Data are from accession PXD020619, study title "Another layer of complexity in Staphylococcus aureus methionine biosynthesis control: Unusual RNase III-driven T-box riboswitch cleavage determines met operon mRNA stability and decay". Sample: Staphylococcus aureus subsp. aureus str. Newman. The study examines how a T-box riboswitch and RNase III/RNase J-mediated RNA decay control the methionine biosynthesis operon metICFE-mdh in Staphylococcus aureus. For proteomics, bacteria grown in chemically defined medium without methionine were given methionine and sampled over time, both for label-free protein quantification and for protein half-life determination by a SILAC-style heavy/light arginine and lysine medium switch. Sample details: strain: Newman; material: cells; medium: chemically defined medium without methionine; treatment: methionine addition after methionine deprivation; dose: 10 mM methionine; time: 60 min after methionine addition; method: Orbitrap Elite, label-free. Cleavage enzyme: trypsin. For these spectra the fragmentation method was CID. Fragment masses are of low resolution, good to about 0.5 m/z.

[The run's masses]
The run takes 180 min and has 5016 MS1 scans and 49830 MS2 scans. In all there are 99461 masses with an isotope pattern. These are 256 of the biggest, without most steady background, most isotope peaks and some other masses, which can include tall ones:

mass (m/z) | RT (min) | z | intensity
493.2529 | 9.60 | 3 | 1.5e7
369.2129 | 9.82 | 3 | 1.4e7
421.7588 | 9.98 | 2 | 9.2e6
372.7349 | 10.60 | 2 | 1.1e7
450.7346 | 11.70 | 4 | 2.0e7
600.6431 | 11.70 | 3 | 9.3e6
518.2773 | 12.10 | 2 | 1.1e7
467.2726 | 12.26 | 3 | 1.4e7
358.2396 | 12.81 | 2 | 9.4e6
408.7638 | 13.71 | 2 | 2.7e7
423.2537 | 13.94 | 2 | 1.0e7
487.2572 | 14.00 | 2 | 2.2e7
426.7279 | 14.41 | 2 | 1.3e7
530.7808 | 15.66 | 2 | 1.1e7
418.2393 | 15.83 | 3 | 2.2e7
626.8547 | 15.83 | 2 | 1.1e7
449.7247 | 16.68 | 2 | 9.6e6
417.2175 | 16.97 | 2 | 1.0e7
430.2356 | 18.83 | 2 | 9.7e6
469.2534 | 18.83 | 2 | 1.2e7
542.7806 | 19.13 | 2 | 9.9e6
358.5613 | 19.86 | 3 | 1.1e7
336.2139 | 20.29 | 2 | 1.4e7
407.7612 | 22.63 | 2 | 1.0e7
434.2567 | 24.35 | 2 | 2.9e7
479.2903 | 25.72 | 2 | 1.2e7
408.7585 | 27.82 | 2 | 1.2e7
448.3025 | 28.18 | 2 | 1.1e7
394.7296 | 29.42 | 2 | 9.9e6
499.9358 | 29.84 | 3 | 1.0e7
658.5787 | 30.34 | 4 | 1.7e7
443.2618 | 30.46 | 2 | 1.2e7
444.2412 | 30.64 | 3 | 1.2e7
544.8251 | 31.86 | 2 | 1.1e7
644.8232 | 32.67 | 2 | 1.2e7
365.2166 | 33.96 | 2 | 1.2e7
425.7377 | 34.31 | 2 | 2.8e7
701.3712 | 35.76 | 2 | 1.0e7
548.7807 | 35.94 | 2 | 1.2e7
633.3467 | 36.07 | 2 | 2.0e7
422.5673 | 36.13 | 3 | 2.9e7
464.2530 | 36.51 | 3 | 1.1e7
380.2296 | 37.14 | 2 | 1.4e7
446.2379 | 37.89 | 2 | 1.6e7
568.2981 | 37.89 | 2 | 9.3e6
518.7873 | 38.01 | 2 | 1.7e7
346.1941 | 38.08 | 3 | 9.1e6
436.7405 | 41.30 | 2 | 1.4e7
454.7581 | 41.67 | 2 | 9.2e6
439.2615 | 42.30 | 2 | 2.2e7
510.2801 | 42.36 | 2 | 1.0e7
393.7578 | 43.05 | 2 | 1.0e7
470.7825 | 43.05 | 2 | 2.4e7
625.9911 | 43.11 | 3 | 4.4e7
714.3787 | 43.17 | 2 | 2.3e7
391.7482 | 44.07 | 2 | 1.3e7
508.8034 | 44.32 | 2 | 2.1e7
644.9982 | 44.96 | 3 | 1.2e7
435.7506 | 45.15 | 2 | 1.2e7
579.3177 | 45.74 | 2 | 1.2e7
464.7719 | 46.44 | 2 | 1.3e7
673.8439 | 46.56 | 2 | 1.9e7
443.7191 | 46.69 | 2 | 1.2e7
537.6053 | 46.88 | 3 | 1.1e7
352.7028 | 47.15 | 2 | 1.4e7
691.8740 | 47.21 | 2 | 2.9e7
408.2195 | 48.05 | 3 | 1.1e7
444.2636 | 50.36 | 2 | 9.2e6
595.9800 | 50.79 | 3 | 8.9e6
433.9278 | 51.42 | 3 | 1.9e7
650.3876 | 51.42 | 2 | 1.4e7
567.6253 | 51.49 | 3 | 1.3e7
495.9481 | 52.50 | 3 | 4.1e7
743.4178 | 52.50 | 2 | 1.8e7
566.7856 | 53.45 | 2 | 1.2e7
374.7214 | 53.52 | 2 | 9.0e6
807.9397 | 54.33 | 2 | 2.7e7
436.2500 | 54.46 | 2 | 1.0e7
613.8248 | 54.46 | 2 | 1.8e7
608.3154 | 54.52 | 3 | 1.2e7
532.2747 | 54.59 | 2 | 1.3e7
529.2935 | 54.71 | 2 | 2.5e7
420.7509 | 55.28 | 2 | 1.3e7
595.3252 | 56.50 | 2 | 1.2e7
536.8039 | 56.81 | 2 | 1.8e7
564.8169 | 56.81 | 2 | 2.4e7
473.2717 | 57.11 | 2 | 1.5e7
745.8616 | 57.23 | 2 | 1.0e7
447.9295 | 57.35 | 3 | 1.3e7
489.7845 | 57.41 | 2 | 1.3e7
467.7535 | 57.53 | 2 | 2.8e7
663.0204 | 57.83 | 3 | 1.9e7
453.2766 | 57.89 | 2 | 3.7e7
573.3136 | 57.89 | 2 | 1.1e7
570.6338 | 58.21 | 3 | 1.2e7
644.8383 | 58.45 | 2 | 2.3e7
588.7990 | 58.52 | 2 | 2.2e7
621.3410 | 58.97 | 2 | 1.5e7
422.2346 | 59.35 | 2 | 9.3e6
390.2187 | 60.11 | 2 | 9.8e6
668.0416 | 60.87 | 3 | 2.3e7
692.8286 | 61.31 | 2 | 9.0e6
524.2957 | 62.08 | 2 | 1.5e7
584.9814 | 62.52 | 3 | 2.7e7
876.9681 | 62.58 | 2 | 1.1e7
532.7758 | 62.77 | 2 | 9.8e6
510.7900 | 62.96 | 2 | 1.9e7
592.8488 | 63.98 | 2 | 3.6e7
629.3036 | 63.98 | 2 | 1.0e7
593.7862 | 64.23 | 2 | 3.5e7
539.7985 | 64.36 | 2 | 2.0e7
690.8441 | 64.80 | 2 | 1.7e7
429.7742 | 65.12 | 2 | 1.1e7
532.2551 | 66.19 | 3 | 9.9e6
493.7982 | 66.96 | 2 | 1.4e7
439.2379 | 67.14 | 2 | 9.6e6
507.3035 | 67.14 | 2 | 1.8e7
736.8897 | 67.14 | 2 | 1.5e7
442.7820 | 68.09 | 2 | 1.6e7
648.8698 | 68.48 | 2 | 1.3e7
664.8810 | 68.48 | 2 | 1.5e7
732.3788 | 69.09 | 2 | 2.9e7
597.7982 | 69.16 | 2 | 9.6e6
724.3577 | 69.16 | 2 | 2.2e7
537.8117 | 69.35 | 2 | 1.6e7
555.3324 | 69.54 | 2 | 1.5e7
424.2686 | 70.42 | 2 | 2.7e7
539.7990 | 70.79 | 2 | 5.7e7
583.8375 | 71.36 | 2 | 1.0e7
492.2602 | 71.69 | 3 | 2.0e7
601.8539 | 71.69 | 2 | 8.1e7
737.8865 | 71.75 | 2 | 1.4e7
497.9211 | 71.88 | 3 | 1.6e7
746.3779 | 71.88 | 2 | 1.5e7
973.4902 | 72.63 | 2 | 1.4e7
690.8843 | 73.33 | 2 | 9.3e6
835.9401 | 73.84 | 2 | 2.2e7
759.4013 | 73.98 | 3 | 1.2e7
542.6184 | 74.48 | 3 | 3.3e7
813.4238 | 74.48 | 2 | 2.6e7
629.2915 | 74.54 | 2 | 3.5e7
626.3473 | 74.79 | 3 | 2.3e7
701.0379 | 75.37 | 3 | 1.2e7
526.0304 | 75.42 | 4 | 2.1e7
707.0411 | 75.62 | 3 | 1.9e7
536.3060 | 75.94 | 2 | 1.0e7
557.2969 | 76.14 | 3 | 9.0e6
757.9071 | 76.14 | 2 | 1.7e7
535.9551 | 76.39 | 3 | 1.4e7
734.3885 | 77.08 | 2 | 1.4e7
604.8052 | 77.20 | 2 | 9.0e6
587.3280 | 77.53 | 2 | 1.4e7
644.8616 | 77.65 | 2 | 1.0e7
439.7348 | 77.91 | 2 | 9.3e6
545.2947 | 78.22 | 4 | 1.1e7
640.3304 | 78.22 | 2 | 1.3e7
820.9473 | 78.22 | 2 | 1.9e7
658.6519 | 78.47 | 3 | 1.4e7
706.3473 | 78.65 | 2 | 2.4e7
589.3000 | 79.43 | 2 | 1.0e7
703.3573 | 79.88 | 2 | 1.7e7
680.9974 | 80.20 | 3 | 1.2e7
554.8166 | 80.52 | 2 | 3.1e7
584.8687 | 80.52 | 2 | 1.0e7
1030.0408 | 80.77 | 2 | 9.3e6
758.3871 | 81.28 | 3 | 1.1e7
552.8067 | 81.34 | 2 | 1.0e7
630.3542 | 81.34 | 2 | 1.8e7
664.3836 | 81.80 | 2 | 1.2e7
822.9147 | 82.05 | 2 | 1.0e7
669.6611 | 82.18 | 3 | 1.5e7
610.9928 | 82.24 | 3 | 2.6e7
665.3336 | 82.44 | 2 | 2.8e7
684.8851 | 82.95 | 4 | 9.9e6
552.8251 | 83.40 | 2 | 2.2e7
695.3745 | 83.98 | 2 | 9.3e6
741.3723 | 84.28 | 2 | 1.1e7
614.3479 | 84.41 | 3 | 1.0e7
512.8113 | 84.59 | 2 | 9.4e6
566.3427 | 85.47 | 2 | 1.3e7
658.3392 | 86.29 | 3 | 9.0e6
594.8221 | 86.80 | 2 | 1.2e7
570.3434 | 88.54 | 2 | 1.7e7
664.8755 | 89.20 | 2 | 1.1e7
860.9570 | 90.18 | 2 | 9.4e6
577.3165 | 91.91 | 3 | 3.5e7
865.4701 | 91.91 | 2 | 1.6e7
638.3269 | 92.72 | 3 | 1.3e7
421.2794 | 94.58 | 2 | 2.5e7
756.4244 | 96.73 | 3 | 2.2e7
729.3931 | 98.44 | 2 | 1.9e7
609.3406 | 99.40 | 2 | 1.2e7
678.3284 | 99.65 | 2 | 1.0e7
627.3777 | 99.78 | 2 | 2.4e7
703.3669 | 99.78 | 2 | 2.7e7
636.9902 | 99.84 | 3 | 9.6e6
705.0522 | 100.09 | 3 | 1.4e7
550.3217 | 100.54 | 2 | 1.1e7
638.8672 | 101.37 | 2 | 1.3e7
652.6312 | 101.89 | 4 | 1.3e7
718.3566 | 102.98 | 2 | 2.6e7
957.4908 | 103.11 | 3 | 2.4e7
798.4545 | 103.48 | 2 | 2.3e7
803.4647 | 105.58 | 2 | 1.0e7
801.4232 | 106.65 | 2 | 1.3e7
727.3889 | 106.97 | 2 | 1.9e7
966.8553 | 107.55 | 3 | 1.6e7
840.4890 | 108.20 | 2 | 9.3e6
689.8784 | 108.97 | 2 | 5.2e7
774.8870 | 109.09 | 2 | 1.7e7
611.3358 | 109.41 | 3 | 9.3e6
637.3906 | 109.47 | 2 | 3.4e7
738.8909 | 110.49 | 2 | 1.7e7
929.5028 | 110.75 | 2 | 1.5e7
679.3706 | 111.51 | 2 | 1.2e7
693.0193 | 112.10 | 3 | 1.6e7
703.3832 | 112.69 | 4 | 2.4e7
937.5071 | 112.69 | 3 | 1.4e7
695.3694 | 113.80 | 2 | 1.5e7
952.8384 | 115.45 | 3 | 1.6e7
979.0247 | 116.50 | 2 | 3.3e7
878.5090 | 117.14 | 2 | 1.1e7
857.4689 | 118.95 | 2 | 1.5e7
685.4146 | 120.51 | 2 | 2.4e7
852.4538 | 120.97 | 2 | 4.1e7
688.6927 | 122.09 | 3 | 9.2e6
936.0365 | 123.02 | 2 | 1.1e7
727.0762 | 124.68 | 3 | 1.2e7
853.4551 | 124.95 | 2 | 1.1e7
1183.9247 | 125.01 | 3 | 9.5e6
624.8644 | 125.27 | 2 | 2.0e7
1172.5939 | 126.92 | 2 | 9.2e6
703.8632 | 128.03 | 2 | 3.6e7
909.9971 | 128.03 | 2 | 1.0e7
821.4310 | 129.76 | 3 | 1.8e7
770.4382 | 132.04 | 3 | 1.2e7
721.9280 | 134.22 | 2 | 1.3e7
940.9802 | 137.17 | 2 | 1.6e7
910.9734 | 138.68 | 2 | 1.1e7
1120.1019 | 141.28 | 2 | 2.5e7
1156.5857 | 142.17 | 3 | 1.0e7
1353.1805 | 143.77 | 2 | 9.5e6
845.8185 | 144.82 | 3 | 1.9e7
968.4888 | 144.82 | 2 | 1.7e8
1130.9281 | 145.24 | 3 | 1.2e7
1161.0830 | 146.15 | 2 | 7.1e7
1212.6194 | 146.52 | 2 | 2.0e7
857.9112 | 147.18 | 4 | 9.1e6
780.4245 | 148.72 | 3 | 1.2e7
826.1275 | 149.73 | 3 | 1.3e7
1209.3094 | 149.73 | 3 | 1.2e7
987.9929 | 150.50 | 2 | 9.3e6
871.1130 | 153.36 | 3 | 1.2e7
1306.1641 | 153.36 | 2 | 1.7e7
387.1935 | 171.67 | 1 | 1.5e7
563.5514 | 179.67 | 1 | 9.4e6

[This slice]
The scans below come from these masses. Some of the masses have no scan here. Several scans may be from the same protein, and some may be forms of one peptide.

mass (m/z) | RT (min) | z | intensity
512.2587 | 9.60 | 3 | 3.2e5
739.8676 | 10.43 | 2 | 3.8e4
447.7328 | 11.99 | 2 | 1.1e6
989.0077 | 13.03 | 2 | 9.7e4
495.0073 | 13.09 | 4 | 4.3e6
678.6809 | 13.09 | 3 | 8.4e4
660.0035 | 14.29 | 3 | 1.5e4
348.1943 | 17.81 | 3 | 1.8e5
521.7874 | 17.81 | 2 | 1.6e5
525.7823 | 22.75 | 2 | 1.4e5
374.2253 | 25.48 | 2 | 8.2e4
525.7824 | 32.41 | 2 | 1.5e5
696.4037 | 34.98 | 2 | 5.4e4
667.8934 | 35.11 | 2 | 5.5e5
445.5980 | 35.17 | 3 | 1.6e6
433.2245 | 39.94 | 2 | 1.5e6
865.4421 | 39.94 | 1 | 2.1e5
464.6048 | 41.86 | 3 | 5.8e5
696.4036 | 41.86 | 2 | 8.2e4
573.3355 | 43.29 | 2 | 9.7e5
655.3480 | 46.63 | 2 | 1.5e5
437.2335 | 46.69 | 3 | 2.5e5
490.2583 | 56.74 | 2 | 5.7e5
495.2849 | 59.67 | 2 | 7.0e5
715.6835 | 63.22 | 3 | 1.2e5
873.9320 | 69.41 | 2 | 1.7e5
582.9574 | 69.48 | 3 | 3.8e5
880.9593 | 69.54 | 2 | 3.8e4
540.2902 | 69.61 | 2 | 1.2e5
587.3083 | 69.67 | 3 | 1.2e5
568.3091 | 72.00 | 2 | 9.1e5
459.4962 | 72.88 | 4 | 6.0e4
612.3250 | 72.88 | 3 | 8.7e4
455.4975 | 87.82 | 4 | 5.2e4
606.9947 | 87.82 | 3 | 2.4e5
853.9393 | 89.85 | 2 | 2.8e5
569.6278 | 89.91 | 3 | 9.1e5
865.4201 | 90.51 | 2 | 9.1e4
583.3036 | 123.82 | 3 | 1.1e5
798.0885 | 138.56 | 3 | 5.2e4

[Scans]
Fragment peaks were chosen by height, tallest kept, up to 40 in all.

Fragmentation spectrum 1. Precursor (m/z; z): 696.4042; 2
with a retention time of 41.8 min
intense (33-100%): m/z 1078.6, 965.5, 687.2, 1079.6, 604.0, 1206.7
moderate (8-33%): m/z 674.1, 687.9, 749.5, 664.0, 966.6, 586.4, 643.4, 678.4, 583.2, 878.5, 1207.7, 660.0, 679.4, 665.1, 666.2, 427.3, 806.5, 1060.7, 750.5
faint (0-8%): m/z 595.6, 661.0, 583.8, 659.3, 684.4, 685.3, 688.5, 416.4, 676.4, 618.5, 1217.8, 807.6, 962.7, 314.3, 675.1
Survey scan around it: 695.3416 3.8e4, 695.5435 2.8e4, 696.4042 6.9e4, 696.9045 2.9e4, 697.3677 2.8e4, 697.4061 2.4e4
Top candidate: (+57.02)-KKLSEYGLQLR 65%; else K(+57.02)KLSEYGLQLR 20%
From: Small ribosomal subunit protein uS4 (rpsD, A6QHQ3)
Peak identities for the leading candidate: 314.3 is b2, 416.4 is y3, 427.3 is b3, 586.4 is y5, 604.0 is y10++, 643.4 is b5, 687.2 is parent-H2O++, 749.5 is y6, 750.5 is y6 13C, 806.5 is b6, 807.6 is b6 13C, 878.5 is y7, 965.5 is y8, 966.6 is y8 13C, 1060.7 is y9-H2O, 1078.6 is y9, 1079.6 is y9 13C, 1206.7 is y10, 1207.7 is y10 13C, 1217.8 is b10

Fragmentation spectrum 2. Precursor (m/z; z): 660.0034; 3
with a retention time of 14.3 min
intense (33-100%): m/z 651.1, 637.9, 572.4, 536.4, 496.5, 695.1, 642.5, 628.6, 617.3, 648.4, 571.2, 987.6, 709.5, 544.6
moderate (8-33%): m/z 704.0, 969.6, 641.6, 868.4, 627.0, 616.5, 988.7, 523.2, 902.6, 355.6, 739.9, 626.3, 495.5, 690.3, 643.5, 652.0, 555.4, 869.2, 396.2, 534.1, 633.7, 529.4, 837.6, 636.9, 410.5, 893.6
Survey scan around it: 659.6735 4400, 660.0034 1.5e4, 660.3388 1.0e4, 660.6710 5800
Top candidate: ELEKRPYAPGQHGPNQ(+0.98)R 45%; else ELEKRPYAPGQHGPN(+0.98)QR 25%; else something else 30%
From: Small ribosomal subunit protein uS4 (rpsD, A6QHQ3), if the peptide is right
Peak identities for the leading candidate: 496.5 is y9++, 534.1 is b9-H2O++, 536.4 is y14+++, 555.4 is y5-NH3, 571.2 is b10++, 572.4 is y5, 617.3 is y16+++, 704.0 is b12++, 709.5 is y6, 739.9 is y13++, 837.6 is y7, 868.4 is y15++, 893.6 is b16-H2O++, 902.6 is b16++, 987.6 is b8, 988.7 is b8 13C

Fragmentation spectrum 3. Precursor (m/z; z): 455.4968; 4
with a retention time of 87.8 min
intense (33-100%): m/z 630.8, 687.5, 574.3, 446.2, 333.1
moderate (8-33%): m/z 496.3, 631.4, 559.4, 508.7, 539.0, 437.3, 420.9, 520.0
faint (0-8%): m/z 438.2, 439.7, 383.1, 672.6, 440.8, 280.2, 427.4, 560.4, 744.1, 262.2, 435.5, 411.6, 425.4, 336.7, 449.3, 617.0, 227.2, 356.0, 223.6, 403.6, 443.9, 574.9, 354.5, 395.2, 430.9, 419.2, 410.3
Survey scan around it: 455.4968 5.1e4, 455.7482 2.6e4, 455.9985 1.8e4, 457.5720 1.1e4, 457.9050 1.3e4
Top candidate: KFGVHGENFMILLASR 99%
From: Small ribosomal subunit protein uS4 (rpsD, A6QHQ3)
Peak identities: 223.6 is y4++, 262.2 is y2, 280.2 is y5++, 333.1 is y3 or b3, 336.7 is y6++, 420.9 is b11+++, 446.2 is y4, 496.3 is y13+++ or b13+++, 508.7 is b9++, 520.0 is b14+++, 559.4 is y5, 560.4 is y5 13C, 574.3 is b10++, 630.8 is b11++, 687.5 is b12++

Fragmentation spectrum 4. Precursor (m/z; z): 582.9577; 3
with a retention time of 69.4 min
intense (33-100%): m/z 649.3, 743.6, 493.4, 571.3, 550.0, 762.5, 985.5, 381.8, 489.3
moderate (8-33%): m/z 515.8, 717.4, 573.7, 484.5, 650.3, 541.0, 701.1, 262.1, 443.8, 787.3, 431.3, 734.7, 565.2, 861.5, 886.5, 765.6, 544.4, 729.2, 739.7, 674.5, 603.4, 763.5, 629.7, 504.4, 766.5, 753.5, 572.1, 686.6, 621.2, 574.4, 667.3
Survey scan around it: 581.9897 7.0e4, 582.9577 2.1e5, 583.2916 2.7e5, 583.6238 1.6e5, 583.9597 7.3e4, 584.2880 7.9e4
Top candidate: QHTINYEVLC(+57.02)NLSR 99%
From: Alanine racemase (alr, A6QIR5) (or a close relative)
Peak identities: 262.1 is y2, 381.8 is y6++, 431.3 is y7++, 443.8 is b7++, 484.5 is b8-H2O++, 489.3 is y4, 493.4 is b8++, 541.0 is b9-H2O++, 550.0 is b9++, 629.7 is b10++, 649.3 is y5, 650.3 is y5 13C, 743.6 is b12++, 762.5 is y6, 763.5 is y6 13C, 787.3 is b13++, 861.5 is y7, 886.5 is b7, 985.5 is b8

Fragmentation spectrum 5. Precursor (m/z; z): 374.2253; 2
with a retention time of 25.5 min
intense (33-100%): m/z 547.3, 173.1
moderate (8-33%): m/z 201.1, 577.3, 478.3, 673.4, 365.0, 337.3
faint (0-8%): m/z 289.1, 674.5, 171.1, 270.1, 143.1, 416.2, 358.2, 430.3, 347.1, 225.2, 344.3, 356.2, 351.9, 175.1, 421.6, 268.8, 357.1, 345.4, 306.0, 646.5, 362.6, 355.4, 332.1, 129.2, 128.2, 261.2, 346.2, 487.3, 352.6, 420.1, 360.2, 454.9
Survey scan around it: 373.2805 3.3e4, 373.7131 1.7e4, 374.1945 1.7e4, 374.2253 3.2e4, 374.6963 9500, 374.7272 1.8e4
Top candidate: TVMAVVK 90%
From: Alanine racemase (alr, A6QIR5) (or a close relative)
Peak identities: 173.1 is a2, 201.1 is b2, 365.0 is parent-H2O++, 416.2 is y4, 547.3 is y5

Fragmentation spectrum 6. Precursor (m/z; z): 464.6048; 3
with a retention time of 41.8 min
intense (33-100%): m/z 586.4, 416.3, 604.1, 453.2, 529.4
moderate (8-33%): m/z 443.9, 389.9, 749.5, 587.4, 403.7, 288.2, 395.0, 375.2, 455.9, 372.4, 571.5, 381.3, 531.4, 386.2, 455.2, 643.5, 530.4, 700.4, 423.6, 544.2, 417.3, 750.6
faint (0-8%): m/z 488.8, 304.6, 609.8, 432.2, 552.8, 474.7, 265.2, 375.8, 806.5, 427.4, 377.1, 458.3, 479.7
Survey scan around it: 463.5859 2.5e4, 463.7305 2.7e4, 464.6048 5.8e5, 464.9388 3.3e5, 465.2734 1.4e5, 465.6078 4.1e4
Top candidate: (+57.02)-KKLSEYGLQLR 65%; else K(+57.02)KLSEYGLQLR 15%; else something else 20%
From: Small ribosomal subunit protein uS4 (rpsD, A6QHQ3)
Peak identities for the leading candidate: 265.2 is y4++, 288.2 is y2, 375.2 is y6++, 395.0 is b6-H2O++, 403.7 is b6++, 416.3 is y3, 417.3 is y3 13C, 427.4 is b3, 432.2 is b7++, 488.8 is b8++, 529.4 is y4, 530.4 is y4 13C, 552.8 is b9++, 586.4 is y5, 587.4 is y5 13C, 604.1 is y10++, 643.5 is b5, 749.5 is y6, 750.6 is y6 13C, 806.5 is b6

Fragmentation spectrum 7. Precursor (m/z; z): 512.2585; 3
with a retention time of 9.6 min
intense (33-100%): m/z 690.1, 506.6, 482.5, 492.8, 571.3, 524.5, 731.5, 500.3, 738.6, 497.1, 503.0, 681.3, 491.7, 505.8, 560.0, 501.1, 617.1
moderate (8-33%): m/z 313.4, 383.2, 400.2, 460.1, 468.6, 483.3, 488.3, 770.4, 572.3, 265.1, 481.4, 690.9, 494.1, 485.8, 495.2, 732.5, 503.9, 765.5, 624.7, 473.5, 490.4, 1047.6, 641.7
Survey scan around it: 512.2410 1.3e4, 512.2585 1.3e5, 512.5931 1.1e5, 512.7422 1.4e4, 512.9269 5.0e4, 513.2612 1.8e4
Top candidate: RPYAPGQH(+57.02)GPNQR 70%; else something else 30%
From: Small ribosomal subunit protein uS4 (rpsD, A6QHQ3), if the peptide is right
Peak identities: 383.2 is y6++, 482.5 is b8++, 488.3 is b4, 506.6 is parent-H2O+++, 524.5 is y9++, 560.0 is y10++ or b10++, 571.3 is y5, 572.3 is y5 13C, 617.1 is b11++, 641.7 is y11++, 681.3 is b12++, 690.1 is y12++, 765.5 is y6, 770.4 is b7, 1047.6 is y9

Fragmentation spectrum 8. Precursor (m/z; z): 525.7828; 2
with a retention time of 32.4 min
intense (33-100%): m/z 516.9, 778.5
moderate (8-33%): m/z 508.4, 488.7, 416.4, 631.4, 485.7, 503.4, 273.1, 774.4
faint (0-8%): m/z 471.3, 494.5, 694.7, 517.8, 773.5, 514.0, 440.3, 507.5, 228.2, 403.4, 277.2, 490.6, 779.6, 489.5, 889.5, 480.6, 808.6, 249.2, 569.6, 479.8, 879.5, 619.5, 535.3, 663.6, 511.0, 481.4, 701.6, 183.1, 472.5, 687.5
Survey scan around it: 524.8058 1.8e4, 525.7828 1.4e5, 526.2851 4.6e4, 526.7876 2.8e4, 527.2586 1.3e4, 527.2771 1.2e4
Top candidate: (+57.02)-NTFDIAGKK 80%; else something else 20%
From: Small ribosomal subunit protein uS4 (rpsD, A6QHQ3), if the peptide is right
Peak identities: 273.1 is b2, 440.3 is y8++, 516.9 is parent-H2O++, 535.3 is b4, 631.4 is y6, 778.5 is y7, 779.6 is y7 13C, 879.5 is y8

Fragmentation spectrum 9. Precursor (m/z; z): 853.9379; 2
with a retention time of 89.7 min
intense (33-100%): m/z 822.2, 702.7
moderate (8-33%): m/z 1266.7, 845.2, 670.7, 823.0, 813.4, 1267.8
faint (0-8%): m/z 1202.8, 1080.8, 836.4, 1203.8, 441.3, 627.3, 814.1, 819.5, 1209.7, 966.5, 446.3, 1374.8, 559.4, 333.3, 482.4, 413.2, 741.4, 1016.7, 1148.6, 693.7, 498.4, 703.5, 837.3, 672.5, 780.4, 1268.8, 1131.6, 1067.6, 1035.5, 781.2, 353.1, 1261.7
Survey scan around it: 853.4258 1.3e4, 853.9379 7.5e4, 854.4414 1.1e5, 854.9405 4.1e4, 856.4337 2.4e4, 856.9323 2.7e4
Top candidate: FGVHGENFM(+15.99)ILLASR 99%
From: Small ribosomal subunit protein uS4 (rpsD, A6QHQ3)
Peak identities: 333.3 is y3, 413.2 is a4, 441.3 is b4, 446.3 is y4, 498.4 is b5, 559.4 is y5, 627.3 is b6, 672.5 is y6, 702.7 is y12++, 741.4 is b7, 780.4 is y14++, 819.5 is y7, 845.2 is parent-H2O++, 966.5 is y8, 1035.5 is b9, 1080.8 is y9, 1131.6 is b10-NH3, 1148.6 is b10, 1209.7 is y10, 1261.7 is b11, 1266.7 is y11, 1267.8 is y11 13C, 1374.8 is b12

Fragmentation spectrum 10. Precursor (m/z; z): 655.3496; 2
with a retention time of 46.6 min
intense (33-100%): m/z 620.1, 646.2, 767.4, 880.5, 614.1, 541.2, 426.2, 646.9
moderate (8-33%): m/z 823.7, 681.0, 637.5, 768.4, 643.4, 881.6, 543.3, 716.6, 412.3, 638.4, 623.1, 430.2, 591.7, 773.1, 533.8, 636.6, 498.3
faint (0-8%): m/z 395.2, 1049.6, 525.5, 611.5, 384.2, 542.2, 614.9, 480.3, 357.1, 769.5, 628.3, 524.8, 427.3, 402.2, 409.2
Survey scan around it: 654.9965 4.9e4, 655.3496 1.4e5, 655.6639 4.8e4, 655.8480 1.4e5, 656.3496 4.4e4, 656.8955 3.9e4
Top candidate: AGDSVILIDNHR 99%
From: Alanine racemase (alr, A6QIR5) (or a close relative)
Peak identities: 384.2 is y6++, 402.2 is a5, 409.2 is y3-NH3, 412.3 is b5-H2O, 426.2 is y3, 427.3 is y3 13C, 430.2 is b5, 524.8 is y9-H2O++, 533.8 is y9++, 541.2 is y4, 542.2 is y4 13C, 543.3 is b6, 591.7 is y10++, 620.1 is y11++, 628.3 is a7, 646.2 is parent-H2O++, 767.4 is y6, 768.4 is y6 13C, 880.5 is y7, 881.6 is y7 13C, 1049.6 is y9-NH3

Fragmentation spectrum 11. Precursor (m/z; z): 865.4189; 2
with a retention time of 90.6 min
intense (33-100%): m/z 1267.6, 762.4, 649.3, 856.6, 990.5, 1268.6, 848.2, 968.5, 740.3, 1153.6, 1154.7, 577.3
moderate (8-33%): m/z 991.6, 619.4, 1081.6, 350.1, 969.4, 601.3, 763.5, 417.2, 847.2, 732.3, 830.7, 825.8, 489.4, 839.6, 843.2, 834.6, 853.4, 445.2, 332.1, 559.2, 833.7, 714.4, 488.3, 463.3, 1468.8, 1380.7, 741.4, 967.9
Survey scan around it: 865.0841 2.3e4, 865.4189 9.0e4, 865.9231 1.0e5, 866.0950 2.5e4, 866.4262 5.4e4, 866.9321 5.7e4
Compared with scan 4, the neutral mass is about 17.03 Da lighter. Recurring here: scan 4's y4, y5 and y6. Moved by the same mass: scan 4's b8 to 968.5.
Top candidate: (-17.03)-QHTINYEVLC(+57.02)NLSR 99%
From: Alanine racemase (alr, A6QIR5) (or a close relative)
Peak identities: 332.1 is b3-H2O, 350.1 is b3, 445.2 is b4-H2O, 463.3 is b4, 489.4 is y4, 559.2 is b5-H2O, 577.3 is b5, 649.3 is y5, 740.3 is b6, 762.4 is y6, 763.5 is y6 13C, 856.6 is parent-H2O++, 968.5 is b8, 969.4 is b8 13C, 990.5 is y8, 991.6 is y8 13C, 1081.6 is b9, 1153.6 is y9, 1154.7 is y9 13C, 1267.6 is y10, 1268.6 is y10 13C, 1380.7 is y11, 1468.8 is b12

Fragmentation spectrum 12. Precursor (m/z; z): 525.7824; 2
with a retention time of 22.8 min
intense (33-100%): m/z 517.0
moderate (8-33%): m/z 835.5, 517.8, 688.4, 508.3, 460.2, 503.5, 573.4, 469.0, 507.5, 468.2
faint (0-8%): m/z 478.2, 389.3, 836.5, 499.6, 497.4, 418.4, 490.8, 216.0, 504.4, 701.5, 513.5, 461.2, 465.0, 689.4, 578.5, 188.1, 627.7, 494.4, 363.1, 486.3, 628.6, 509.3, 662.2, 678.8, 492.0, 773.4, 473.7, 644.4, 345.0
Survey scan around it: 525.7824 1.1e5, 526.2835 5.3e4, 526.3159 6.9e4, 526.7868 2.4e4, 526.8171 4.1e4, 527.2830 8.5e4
Top candidate: NTFDIAGK(+57.02)K 70%; else something else 30%
From: Small ribosomal subunit protein uS4 (rpsD, A6QHQ3), if the peptide is right
Peak identities: 188.1 is a2, 216.0 is b2, 363.1 is b3, 389.3 is y3, 418.4 is y7++, 460.2 is b4-H2O or y4, 469.0 is y8++, 478.2 is b4, 517.0 is parent-H2O++, 517.8 is parent-NH3++, 573.4 is y5, 644.4 is b6-H2O, 662.2 is b6, 688.4 is y6, 689.4 is y6 13C, 835.5 is y7, 836.5 is y7 13C

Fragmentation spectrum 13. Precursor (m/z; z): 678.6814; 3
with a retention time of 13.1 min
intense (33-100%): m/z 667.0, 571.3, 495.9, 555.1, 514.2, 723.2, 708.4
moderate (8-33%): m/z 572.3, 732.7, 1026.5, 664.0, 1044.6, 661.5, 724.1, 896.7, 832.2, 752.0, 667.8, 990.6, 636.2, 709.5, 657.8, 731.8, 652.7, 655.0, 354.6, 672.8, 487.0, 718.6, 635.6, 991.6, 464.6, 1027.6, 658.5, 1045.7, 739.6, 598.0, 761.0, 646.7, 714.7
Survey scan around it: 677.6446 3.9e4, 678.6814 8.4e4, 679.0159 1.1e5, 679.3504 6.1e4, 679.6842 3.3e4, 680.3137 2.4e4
Top candidate: ELEK(+57.02)RPYAPGQHGPNQR 60%; else (+57.02)-ELEKRPYAPGQHGPNQR 10%; else ELE(+57.02)KRPYAPGQHGPNQR 5%; else something else 25%
From: Small ribosomal subunit protein uS4 (rpsD, A6QHQ3), if the peptide is right
Peak identities for the leading candidate: 354.6 is y10+++ or y6++, 495.9 is y9++, 514.2 is y4, 555.1 is y14+++, 571.3 is y5, 572.3 is y5 13C, 655.0 is b11-H2O++, 661.5 is y12++, 664.0 is b11++, 672.8 is parent-H2O+++, 708.4 is y6, 732.7 is b12++, 739.6 is y13++, 752.0 is b13-H2O++, 761.0 is b13++, 832.2 is y14++, 896.7 is y15++, 990.6 is y9, 991.6 is y9 13C, 1026.5 is b8-H2O, 1027.6 is b8-H2O 13C, 1044.6 is b8, 1045.7 is b8 13C

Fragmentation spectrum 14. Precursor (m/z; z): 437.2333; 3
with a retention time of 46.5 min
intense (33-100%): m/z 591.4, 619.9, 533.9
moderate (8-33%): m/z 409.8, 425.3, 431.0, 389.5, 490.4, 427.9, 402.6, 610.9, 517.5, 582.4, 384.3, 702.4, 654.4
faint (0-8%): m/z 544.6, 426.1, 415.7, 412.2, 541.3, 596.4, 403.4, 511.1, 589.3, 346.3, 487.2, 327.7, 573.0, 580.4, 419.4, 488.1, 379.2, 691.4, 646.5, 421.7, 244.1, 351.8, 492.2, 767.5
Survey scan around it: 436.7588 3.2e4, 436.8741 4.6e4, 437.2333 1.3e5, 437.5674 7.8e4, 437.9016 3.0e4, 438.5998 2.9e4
Same neutral mass as scan 10, at another charge and at about the same time. The peaks in common include that scan's y4, y6, y6++, y9++, y10++ and y11++.
Top candidate: AGDSVILIDNHR 99%
From: Alanine racemase (alr, A6QIR5) (or a close relative)
Peak identities: 244.1 is b3, 384.3 is y6++, 412.2 is b5-H2O, 490.4 is y8++, 533.9 is y9++, 541.3 is y4, 582.4 is y10-H2O++, 591.4 is y10++, 610.9 is y11-H2O++, 619.9 is y11++, 654.4 is y5, 767.5 is y6

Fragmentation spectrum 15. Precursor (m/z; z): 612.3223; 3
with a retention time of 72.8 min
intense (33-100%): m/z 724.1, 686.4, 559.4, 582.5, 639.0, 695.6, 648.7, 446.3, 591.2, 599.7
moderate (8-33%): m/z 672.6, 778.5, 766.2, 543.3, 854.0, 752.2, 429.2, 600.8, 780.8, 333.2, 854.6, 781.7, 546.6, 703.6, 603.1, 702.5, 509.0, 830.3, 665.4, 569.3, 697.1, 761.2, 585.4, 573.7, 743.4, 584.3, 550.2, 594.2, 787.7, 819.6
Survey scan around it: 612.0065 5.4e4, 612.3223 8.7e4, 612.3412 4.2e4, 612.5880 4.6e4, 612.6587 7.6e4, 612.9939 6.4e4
Against scan 3, this peptide measures about 15.99 Da heavier. Recurring here: scan 3's b9++, y4 and y5. Moved by the same mass, divided by the ion's charge: scan 3's b10++ to 582.5, b11++ to 639.0, b12++ to 695.6.
Top candidate: KFGVHGENFM(+15.99)ILLASR 90%
From: Small ribosomal subunit protein uS4 (rpsD, A6QHQ3)
Peak identities: 333.2 is y3 or b3, 446.3 is y4, 509.0 is b9++, 559.4 is y5, 569.3 is b5, 582.5 is b10++, 639.0 is b11++, 672.6 is y6, 686.4 is b12-H2O++, 695.6 is b12++, 702.5 is y12++, 752.2 is y13++ or b13++, 778.5 is b14-H2O++, 787.7 is b14++, 819.6 is y7, 854.0 is y15++

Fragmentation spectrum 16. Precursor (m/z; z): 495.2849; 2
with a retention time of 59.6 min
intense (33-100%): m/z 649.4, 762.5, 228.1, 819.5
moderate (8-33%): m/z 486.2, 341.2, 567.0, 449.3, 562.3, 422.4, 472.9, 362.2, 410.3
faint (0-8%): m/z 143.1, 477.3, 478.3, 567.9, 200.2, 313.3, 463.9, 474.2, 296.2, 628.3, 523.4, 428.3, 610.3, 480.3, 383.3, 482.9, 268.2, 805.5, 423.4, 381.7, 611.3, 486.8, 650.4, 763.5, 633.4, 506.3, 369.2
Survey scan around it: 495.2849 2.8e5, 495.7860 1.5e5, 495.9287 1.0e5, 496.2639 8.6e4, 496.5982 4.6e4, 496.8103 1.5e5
Top candidate: (+57.02)-LGISLSGTGK 65%; else something else 35%
From: Small ribosomal subunit protein uS4 (rpsD, A6QHQ3), if the peptide is right
Peak identities: 143.1 is a1, 200.2 is a2, 228.1 is b2, 313.3 is a3, 341.2 is b3, 362.2 is y4, 381.7 is y8++, 410.3 is b4-H2O or y9++, 428.3 is b4, 449.3 is y5, 486.2 is parent-H2O++, 523.4 is b5-H2O, 562.3 is y6, 610.3 is b6-H2O, 628.3 is b6, 649.4 is y7, 650.4 is y7 13C, 762.5 is y8, 763.5 is y8 13C, 819.5 is y9

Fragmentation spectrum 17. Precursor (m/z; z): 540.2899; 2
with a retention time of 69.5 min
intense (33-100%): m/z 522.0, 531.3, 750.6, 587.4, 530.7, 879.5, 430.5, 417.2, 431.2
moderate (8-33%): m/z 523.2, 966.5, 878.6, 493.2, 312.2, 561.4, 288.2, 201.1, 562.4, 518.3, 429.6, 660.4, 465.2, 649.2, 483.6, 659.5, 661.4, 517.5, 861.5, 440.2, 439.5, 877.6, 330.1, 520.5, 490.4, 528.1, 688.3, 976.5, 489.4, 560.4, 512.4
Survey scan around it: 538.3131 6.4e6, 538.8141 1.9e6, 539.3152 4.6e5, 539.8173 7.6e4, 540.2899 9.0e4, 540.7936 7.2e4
Top candidate: LSEYGLQ(+0.98)LR 99%
From: Small ribosomal subunit protein uS4 (rpsD, A6QHQ3)
Peak identities: 201.1 is b2, 288.2 is y2, 312.2 is b3-H2O, 330.1 is b3, 417.2 is y3, 440.2 is y7++, 493.2 is b4, 531.3 is parent-H2O++, 587.4 is y5, 750.6 is y6, 861.5 is y7-H2O, 879.5 is y7, 966.5 is y8

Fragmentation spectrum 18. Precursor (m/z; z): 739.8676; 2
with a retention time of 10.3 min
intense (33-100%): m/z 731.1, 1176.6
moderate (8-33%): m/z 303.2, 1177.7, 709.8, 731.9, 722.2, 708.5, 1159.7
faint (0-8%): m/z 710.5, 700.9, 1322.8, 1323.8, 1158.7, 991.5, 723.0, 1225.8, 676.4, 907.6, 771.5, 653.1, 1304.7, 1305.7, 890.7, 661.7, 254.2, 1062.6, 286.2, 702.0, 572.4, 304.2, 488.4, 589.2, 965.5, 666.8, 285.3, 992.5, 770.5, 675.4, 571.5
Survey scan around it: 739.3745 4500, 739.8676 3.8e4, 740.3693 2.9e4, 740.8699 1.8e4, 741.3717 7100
Top candidate: RPYAPGQHGPN(+0.98)QR 98%
From: Small ribosomal subunit protein uS4 (rpsD, A6QHQ3)
Peak identities: 254.2 is b2, 285.3 is y2-H2O, 286.2 is y2-NH3, 303.2 is y2, 488.4 is b4, 572.4 is y5, 731.1 is parent-H2O++, 770.5 is b7, 907.6 is b8, 991.5 is y9, 992.5 is y9 13C, 1062.6 is y10, 1158.7 is b11-H2O, 1159.7 is b11-NH3, 1176.6 is b11, 1177.7 is b11 13C, 1304.7 is b12, 1322.8 is y12, 1323.8 is y12 13C

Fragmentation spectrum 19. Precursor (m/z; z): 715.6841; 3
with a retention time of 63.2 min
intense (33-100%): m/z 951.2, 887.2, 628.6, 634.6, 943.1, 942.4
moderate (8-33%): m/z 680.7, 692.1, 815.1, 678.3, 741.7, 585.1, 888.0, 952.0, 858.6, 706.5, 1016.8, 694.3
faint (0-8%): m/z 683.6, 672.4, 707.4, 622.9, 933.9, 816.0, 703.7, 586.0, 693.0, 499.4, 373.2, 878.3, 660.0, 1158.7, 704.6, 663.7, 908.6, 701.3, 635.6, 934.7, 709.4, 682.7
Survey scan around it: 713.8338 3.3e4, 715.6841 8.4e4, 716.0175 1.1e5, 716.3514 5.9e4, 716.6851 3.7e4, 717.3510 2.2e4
Top candidate: IMQGSFVNVNGHQC(+57.02)EVIGR 99%
From: Alanine racemase (alr, A6QIR5) (or a close relative)
Peak identities: 373.2 is b3, 585.1 is y10++, 634.6 is y17+++ or y11++, 678.3 is y18+++, 692.1 is y12++, 741.7 is y13++, 815.1 is y14++, 858.6 is y15++, 887.2 is y16++, 951.2 is y17++, 1016.8 is y18++

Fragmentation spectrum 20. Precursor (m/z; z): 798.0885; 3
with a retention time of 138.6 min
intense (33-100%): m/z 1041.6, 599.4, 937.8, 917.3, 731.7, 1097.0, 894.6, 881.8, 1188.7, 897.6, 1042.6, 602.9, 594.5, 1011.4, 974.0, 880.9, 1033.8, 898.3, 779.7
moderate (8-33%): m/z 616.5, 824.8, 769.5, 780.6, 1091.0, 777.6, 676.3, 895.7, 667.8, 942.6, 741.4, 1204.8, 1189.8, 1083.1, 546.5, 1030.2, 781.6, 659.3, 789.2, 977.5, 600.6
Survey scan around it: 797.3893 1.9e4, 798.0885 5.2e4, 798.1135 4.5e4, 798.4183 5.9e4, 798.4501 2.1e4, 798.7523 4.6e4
Top candidate: INVINHVDNNAFFDYITALAK 90%
From: Inosine-uridine preferring nucleoside hydrolase family protein (NWMN_2183, A0A0H3KA07)
Peak identities: 602.9 is b11++, 616.5 is y6, 676.3 is b12++, 779.7 is y7, 894.6 is y8, 895.7 is y8 13C, 977.5 is y17++, 1033.8 is y18++, 1041.6 is y9, 1042.6 is y9 13C, 1083.1 is y19++, 1188.7 is y10, 1189.8 is y10 13C, 1204.8 is b11

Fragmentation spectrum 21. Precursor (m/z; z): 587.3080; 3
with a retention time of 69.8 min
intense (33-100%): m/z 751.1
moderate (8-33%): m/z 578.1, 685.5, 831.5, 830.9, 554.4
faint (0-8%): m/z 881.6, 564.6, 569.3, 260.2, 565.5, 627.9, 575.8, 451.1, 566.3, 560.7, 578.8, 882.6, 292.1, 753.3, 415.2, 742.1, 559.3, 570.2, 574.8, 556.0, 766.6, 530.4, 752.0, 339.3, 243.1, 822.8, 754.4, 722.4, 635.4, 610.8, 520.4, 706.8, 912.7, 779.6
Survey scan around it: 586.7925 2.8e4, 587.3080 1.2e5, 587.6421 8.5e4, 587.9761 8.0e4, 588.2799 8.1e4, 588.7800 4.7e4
Top candidate: VC(+57.02)MDQTIVKVPDQVK 90%
From: Alanine racemase (alr, A6QIR5) (or a close relative)
Peak identities: 260.2 is b2, 554.4 is y14+++, 569.3 is y5-NH3, 570.2 is y5-NH3 13C, 685.5 is y6 or y12++, 751.1 is y13++, 830.9 is y14++

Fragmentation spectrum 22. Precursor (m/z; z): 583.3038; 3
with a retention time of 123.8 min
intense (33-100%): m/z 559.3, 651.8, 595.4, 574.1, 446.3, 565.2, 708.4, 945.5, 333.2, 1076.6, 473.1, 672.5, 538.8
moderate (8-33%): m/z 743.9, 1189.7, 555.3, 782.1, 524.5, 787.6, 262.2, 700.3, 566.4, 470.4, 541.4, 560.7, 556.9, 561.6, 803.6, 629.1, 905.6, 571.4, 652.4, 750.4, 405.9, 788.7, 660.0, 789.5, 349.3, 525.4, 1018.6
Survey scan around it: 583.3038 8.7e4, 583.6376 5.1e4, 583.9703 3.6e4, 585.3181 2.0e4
Top candidate: FGVH(+57.02)GENFMILLASR 30%; else (+57.02)-FGVHGENFMILLASR 30%; else something else 40%
From: Small ribosomal subunit protein uS4 (rpsD, A6QHQ3), if the peptide is right
Peak identities for the leading candidate: 262.2 is y2, 333.2 is y3, 446.3 is y4, 473.1 is b8++, 538.8 is b9++, 541.4 is y5-H2O, 555.3 is b5, 559.3 is y5, 595.4 is b10++, 651.8 is b11++, 672.5 is y6, 708.4 is b12++, 743.9 is b13++, 787.6 is b14++, 803.6 is y7, 945.5 is b8, 1076.6 is b9, 1189.7 is b10

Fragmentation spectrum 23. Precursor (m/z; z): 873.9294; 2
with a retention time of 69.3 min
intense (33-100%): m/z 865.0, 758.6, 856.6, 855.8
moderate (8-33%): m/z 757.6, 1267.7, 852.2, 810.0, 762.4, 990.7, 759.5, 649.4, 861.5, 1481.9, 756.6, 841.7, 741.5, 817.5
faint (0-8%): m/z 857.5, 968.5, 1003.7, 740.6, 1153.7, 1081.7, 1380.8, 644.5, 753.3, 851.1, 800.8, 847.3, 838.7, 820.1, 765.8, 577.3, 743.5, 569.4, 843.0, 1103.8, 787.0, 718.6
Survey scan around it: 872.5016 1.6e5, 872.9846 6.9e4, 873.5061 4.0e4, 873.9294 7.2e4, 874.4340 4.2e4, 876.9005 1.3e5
Same neutral mass as scan 4, in a different charge state and at about the same time. Shared peaks include scan 4's b12++, b13++, y5, y6 and y7.
Top candidate: QHTINYEVLC(+57.02)NLSR 99%
From: Alanine racemase (alr, A6QIR5) (or a close relative)
Peak identities: 649.4 is y5, 740.6 is b6-NH3, 741.5 is y12++, 743.5 is b12++, 757.6 is b6, 762.4 is y6, 787.0 is b13++, 810.0 is y13++, 861.5 is y7, 865.0 is parent-H2O++, 968.5 is b8-NH3, 990.7 is y8, 1081.7 is b9-NH3, 1153.7 is y9, 1267.7 is y10, 1380.8 is y11, 1481.9 is y12

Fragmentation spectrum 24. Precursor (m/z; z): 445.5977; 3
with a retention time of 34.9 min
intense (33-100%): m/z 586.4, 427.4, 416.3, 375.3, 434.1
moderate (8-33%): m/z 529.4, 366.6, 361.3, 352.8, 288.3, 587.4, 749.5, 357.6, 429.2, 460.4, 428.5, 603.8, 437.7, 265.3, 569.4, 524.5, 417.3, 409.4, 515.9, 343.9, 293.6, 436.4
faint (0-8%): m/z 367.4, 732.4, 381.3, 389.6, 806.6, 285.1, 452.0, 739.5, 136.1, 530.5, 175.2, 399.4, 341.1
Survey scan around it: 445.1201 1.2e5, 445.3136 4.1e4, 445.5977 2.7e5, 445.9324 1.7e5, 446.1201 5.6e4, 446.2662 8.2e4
Top candidate: KKLSEYGLQLR 99%
From: Small ribosomal subunit protein uS4 (rpsD, A6QHQ3)
Peak identities: 136.1 is Imm-Y, 175.2 is y1, 265.3 is y4++, 288.3 is y2, 293.6 is y5++ or b5++, 375.3 is y6++ or b6++, 399.4 is y3-NH3, 416.3 is y3, 417.3 is y3 13C, 460.4 is b8++, 524.5 is b9++, 529.4 is y4, 530.5 is y4 13C, 569.4 is y5-NH3 or b5-NH3, 586.4 is y5 or b5, 603.8 is y10++, 749.5 is y6 or b6, 806.6 is b7

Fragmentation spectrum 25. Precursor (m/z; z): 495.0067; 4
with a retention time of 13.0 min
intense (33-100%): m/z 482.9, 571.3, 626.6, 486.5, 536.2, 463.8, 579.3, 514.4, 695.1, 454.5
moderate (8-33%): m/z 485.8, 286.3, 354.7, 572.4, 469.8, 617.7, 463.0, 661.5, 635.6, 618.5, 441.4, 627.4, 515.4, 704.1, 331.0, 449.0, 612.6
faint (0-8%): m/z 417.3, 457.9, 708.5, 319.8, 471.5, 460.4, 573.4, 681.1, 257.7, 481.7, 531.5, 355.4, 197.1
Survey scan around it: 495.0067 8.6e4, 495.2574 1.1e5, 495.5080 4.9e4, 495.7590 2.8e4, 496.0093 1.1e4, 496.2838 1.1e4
Top candidate: ELEKRPYAPGQHGPNQR 99%
From: Small ribosomal subunit protein uS4 (rpsD, A6QHQ3)
Peak identities: 257.7 is y4++, 286.3 is y5++ or y2-NH3, 331.0 is y9+++, 354.7 is y6++ or y10+++, 417.3 is y3, 441.4 is y12+++, 469.8 is b12+++, 514.4 is y4, 515.4 is y4 13C, 531.5 is y10++, 536.2 is y14+++, 571.3 is y5, 572.4 is y5 13C, 579.3 is y15+++, 612.6 is y11++, 635.6 is b11++, 661.5 is y12++, 704.1 is b12++, 708.5 is y6

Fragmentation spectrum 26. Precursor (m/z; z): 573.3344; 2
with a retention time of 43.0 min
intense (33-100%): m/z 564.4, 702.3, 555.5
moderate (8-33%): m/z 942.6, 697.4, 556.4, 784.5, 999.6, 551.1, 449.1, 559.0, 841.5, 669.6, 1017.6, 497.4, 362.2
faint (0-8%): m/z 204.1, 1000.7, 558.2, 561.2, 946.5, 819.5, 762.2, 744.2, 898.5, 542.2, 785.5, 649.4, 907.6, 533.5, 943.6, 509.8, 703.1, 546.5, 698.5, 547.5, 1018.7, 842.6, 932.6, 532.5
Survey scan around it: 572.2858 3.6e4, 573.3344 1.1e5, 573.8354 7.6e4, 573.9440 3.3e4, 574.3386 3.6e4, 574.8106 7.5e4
Top candidate: (+57.02)-RLGISLSGTGK 85%; else something else 15%
From: Small ribosomal subunit protein uS4 (rpsD, A6QHQ3)
Peak identities: 204.1 is y2, 362.2 is y4, 449.1 is y5, 497.4 is b4, 564.4 is parent-H2O++, 649.4 is y7, 669.6 is a6, 697.4 is b6, 698.5 is b6 13C, 784.5 is b7, 785.5 is b7 13C, 819.5 is y9, 841.5 is b8, 842.6 is b8 13C, 932.6 is y10, 942.6 is b9, 943.6 is b9 13C, 999.6 is b10, 1000.7 is b10 13C

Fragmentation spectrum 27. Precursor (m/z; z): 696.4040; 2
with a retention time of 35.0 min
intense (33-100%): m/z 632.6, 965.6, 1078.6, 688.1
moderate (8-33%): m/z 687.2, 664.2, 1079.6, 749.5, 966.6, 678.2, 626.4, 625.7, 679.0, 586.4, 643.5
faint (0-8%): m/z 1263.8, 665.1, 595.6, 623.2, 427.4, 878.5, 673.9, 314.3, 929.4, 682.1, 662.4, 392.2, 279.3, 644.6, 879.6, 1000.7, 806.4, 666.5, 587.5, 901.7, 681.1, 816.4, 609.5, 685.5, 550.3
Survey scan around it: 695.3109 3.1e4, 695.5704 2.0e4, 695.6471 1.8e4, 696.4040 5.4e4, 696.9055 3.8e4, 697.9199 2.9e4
Top candidate: KK(+57.02)LSEYGLQLR 70%; else something else 30%
From: Small ribosomal subunit protein uS4 (rpsD, A6QHQ3), if the peptide is right
Peak identities: 314.3 is b2, 427.4 is b3, 586.4 is y5, 587.5 is y5 13C, 609.5 is b10++, 626.4 is b5-NH3, 632.6 is y10++, 643.5 is b5, 644.6 is b5 13C, 687.2 is parent-H2O++, 749.5 is y6, 806.4 is b6, 878.5 is y7, 965.6 is y8, 966.6 is y8 13C, 1078.6 is y9, 1079.6 is y9 13C, 1263.8 is y10

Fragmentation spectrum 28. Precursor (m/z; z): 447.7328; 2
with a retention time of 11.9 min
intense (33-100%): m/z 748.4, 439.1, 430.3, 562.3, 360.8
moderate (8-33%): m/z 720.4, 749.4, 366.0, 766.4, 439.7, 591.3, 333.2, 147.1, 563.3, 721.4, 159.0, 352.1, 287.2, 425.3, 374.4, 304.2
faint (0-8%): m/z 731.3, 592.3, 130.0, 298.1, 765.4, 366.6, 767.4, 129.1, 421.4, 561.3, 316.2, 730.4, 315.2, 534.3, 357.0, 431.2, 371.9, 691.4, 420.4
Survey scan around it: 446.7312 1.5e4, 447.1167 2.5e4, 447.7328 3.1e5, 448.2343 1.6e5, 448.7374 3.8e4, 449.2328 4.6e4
Top candidate: FRGSNWK 50%; else something else 50%
From: Small ribosomal subunit protein uS4 (rpsD, A6QHQ3), if the peptide is right
Peak identities: 129.1 is y1-H2O, 130.0 is y1-NH3, 147.1 is y1, 159.0 is Imm-W, 287.2 is b2-NH3 or y5-H2O++, 304.2 is b2, 315.2 is y2-H2O, 316.2 is y2-NH3, 333.2 is y2 or a3, 374.4 is y6++, 439.1 is parent-H2O++, 439.7 is parent-NH3++, 562.3 is b5, 563.3 is b5 13C, 591.3 is y5, 592.3 is y5 13C, 720.4 is a6, 731.3 is b6-NH3, 748.4 is b6, 749.4 is b6 13C

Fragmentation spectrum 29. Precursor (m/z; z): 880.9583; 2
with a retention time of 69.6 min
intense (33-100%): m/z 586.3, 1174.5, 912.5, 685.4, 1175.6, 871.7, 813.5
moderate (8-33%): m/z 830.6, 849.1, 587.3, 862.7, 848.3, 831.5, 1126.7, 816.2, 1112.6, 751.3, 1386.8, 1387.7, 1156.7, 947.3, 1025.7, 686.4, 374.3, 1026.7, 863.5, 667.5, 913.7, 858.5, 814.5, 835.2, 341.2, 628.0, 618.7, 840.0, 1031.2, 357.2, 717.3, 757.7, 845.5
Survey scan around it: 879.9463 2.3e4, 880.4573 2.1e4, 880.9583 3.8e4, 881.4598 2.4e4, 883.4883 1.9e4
Top candidate: VC(+57.02)MDQTIVKVPDQVK via the M+1 peak 99%
From: Alanine racemase (alr, A6QIR5) (or a close relative)
Peak identities: 357.2 is y3-NH3, 374.3 is y3, 586.3 is y5, 587.3 is y5 13C, 628.0 is y11++, 685.4 is y6, 686.4 is y6 13C, 717.3 is b6-H2O, 751.3 is y13++, 813.5 is y7, 814.5 is y7 13C, 848.3 is b7, 871.7 is parent-H2O++, 912.5 is y8, 913.7 is y8 13C, 947.3 is b8, 1025.7 is y9, 1126.7 is y10, 1174.5 is b10, 1175.6 is b10 13C, 1386.8 is b12, 1387.7 is b12 13C

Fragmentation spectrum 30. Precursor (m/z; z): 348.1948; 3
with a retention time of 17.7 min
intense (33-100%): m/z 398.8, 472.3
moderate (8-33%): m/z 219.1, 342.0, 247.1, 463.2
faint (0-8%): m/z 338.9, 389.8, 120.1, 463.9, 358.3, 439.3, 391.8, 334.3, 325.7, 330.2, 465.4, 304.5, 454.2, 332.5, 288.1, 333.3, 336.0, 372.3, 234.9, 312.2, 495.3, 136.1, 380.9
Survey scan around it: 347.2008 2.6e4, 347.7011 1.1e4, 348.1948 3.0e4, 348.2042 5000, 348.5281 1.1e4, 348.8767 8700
Top candidate: VFSTLHPNK 99%
From: Alanine racemase (alr, A6QIR5) (or a close relative)
Peak identities: 120.1 is Imm-F, 219.1 is a2, 247.1 is b2, 334.3 is b3, 358.3 is y3, 389.8 is y7-H2O++, 391.8 is b7++, 398.8 is y7++, 463.2 is y8-H2O++, 472.3 is y8++

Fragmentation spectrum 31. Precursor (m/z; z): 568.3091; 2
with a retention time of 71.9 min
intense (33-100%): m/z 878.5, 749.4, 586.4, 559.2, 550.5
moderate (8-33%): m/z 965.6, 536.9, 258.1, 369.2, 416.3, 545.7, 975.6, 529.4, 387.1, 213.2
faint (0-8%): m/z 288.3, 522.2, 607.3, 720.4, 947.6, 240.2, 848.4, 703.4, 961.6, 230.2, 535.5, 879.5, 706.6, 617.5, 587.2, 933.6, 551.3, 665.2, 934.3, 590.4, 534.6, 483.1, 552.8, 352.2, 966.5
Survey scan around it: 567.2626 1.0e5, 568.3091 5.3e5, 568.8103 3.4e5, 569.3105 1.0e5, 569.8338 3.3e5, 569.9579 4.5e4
Relative to scan 24, this peptide measures about 199.17 Da lighter. Shared peaks include that scan's y2, y3 and y4. Shifted by that mass: scan 24's b7 to 607.3 (b5 here).
Top candidate: (+57.02)-LSEYGLQLR 80%; else something else 20%
From: Small ribosomal subunit protein uS4 (rpsD, A6QHQ3), if the peptide is right
Peak identities: 230.2 is a2, 240.2 is b2-H2O, 258.1 is b2, 288.3 is y2, 369.2 is b3-H2O, 387.1 is b3, 416.3 is y3, 529.4 is y4, 559.2 is parent-H2O++, 586.4 is y5, 587.2 is y5 13C, 607.3 is b5, 703.4 is b6-NH3, 720.4 is b6, 749.4 is y6, 848.4 is b7, 878.5 is y7, 879.5 is y7 13C, 933.6 is a8, 947.6 is y8-H2O, 961.6 is b8, 965.6 is y8, 966.5 is y8 13C

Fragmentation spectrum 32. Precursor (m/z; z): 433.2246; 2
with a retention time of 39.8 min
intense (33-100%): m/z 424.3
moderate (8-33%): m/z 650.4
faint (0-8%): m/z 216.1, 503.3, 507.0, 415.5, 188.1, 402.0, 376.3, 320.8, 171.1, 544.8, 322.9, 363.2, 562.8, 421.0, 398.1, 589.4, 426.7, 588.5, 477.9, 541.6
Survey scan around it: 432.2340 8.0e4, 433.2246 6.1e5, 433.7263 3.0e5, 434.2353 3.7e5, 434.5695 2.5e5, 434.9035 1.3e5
Top candidate: NTFDIAGK 99%
From: Small ribosomal subunit protein uS4 (rpsD, A6QHQ3)
Peak identities: 188.1 is a2, 216.1 is b2, 376.3 is y7++, 424.3 is parent-H2O++, 503.3 is y5, 650.4 is y6

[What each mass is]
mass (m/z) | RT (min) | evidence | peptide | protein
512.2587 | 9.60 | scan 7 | RPYAPGQH(+57.02)GPNQR (uncertain) | rpsD, if the peptide is right
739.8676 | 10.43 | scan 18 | RPYAPGQHGPN(+0.98)QR | rpsD
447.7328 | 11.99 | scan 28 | FRGSNWK (uncertain) | rpsD, if the peptide is right
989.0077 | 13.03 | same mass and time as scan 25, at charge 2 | ELEKRPYAPGQHGPNQR | rpsD
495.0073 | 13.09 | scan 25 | ELEKRPYAPGQHGPNQR | rpsD
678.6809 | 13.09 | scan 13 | ELEK(+57.02)RPYAPGQHGPNQR (uncertain) | rpsD, if the peptide is right
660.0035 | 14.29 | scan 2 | ELEKRPYAPGQHGPNQ(+0.98)R (only a guess) | rpsD, if the peptide is right
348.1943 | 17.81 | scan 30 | VFSTLHPNK | alr (or a close relative)
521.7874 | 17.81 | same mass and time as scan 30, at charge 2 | VFSTLHPNK | alr (or a close relative)
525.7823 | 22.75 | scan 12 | NTFDIAGK(+57.02)K (uncertain) | rpsD, if the peptide is right
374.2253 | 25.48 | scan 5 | TVMAVVK | alr (or a close relative)
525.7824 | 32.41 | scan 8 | (+57.02)-NTFDIAGKK (uncertain) | rpsD, if the peptide is right
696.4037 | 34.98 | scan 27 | KK(+57.02)LSEYGLQLR (uncertain) | rpsD, if the peptide is right
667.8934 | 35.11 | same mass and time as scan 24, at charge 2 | KKLSEYGLQLR | rpsD
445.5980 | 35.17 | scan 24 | KKLSEYGLQLR | rpsD
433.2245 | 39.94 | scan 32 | NTFDIAGK | rpsD
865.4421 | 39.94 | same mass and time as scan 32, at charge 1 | NTFDIAGK | rpsD
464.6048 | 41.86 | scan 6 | (+57.02)-KKLSEYGLQLR (site uncertain) | rpsD
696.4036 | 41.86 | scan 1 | (+57.02)-KKLSEYGLQLR (site uncertain) | rpsD
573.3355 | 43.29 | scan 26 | (+57.02)-RLGISLSGTGK | rpsD
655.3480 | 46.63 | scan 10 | AGDSVILIDNHR | alr (or a close relative)
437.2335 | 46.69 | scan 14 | AGDSVILIDNHR | alr (or a close relative)
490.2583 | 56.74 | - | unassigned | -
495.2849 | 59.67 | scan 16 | (+57.02)-LGISLSGTGK (uncertain) | rpsD, if the peptide is right
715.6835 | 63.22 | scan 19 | IMQGSFVNVNGHQC(+57.02)EVIGR | alr (or a close relative)
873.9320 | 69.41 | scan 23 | QHTINYEVLC(+57.02)NLSR | alr (or a close relative)
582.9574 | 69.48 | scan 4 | QHTINYEVLC(+57.02)NLSR | alr (or a close relative)
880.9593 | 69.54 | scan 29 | VC(+57.02)MDQTIVKVPDQVK via the M+1 peak | alr (or a close relative)
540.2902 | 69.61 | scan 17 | LSEYGLQ(+0.98)LR | rpsD
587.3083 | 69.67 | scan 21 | VC(+57.02)MDQTIVKVPDQVK | alr (or a close relative)
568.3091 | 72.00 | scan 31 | (+57.02)-LSEYGLQLR (uncertain) | rpsD, if the peptide is right
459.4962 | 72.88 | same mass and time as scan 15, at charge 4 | KFGVHGENFM(+15.99)ILLASR | rpsD
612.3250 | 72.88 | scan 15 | KFGVHGENFM(+15.99)ILLASR | rpsD
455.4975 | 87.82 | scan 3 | KFGVHGENFMILLASR | rpsD
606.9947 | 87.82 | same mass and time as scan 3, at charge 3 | KFGVHGENFMILLASR | rpsD
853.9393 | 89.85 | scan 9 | FGVHGENFM(+15.99)ILLASR | rpsD
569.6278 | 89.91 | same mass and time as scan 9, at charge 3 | FGVHGENFM(+15.99)ILLASR | rpsD
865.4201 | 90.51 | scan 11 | (-17.03)-QHTINYEVLC(+57.02)NLSR | alr (or a close relative)
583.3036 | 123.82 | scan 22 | FGVH(+57.02)GENFMILLASR (only a guess) | rpsD, if the peptide is right
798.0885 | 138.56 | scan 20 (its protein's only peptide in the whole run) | INVINHVDNNAFFDYITALAK | Inosine-uridine preferring nucleoside hydrolase family protein (A0A0H3KA07) (rests on one peptide)

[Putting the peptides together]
- Scans 1, 3, 6, 9, 15, 17, 18, 24, 25, 26 and 32: 8 peptides of Small ribosomal subunit protein uS4 (rpsD, A6QHQ3). These scans cover residues 14-52 and 70-93 of its 200 residues. Scans 2, 7, 8, 12, 13, 16, 22, 27, 28 and 31 may belong here too.
- Scans 4, 5, 10, 11, 14, 19, 21, 23, 29 and 30: 6 peptides of Alanine racemase (alr, A6QIR5). These scans cover residues 24-39, 291-336 and 349-362 of its 382 residues. Each could also come from a close relative.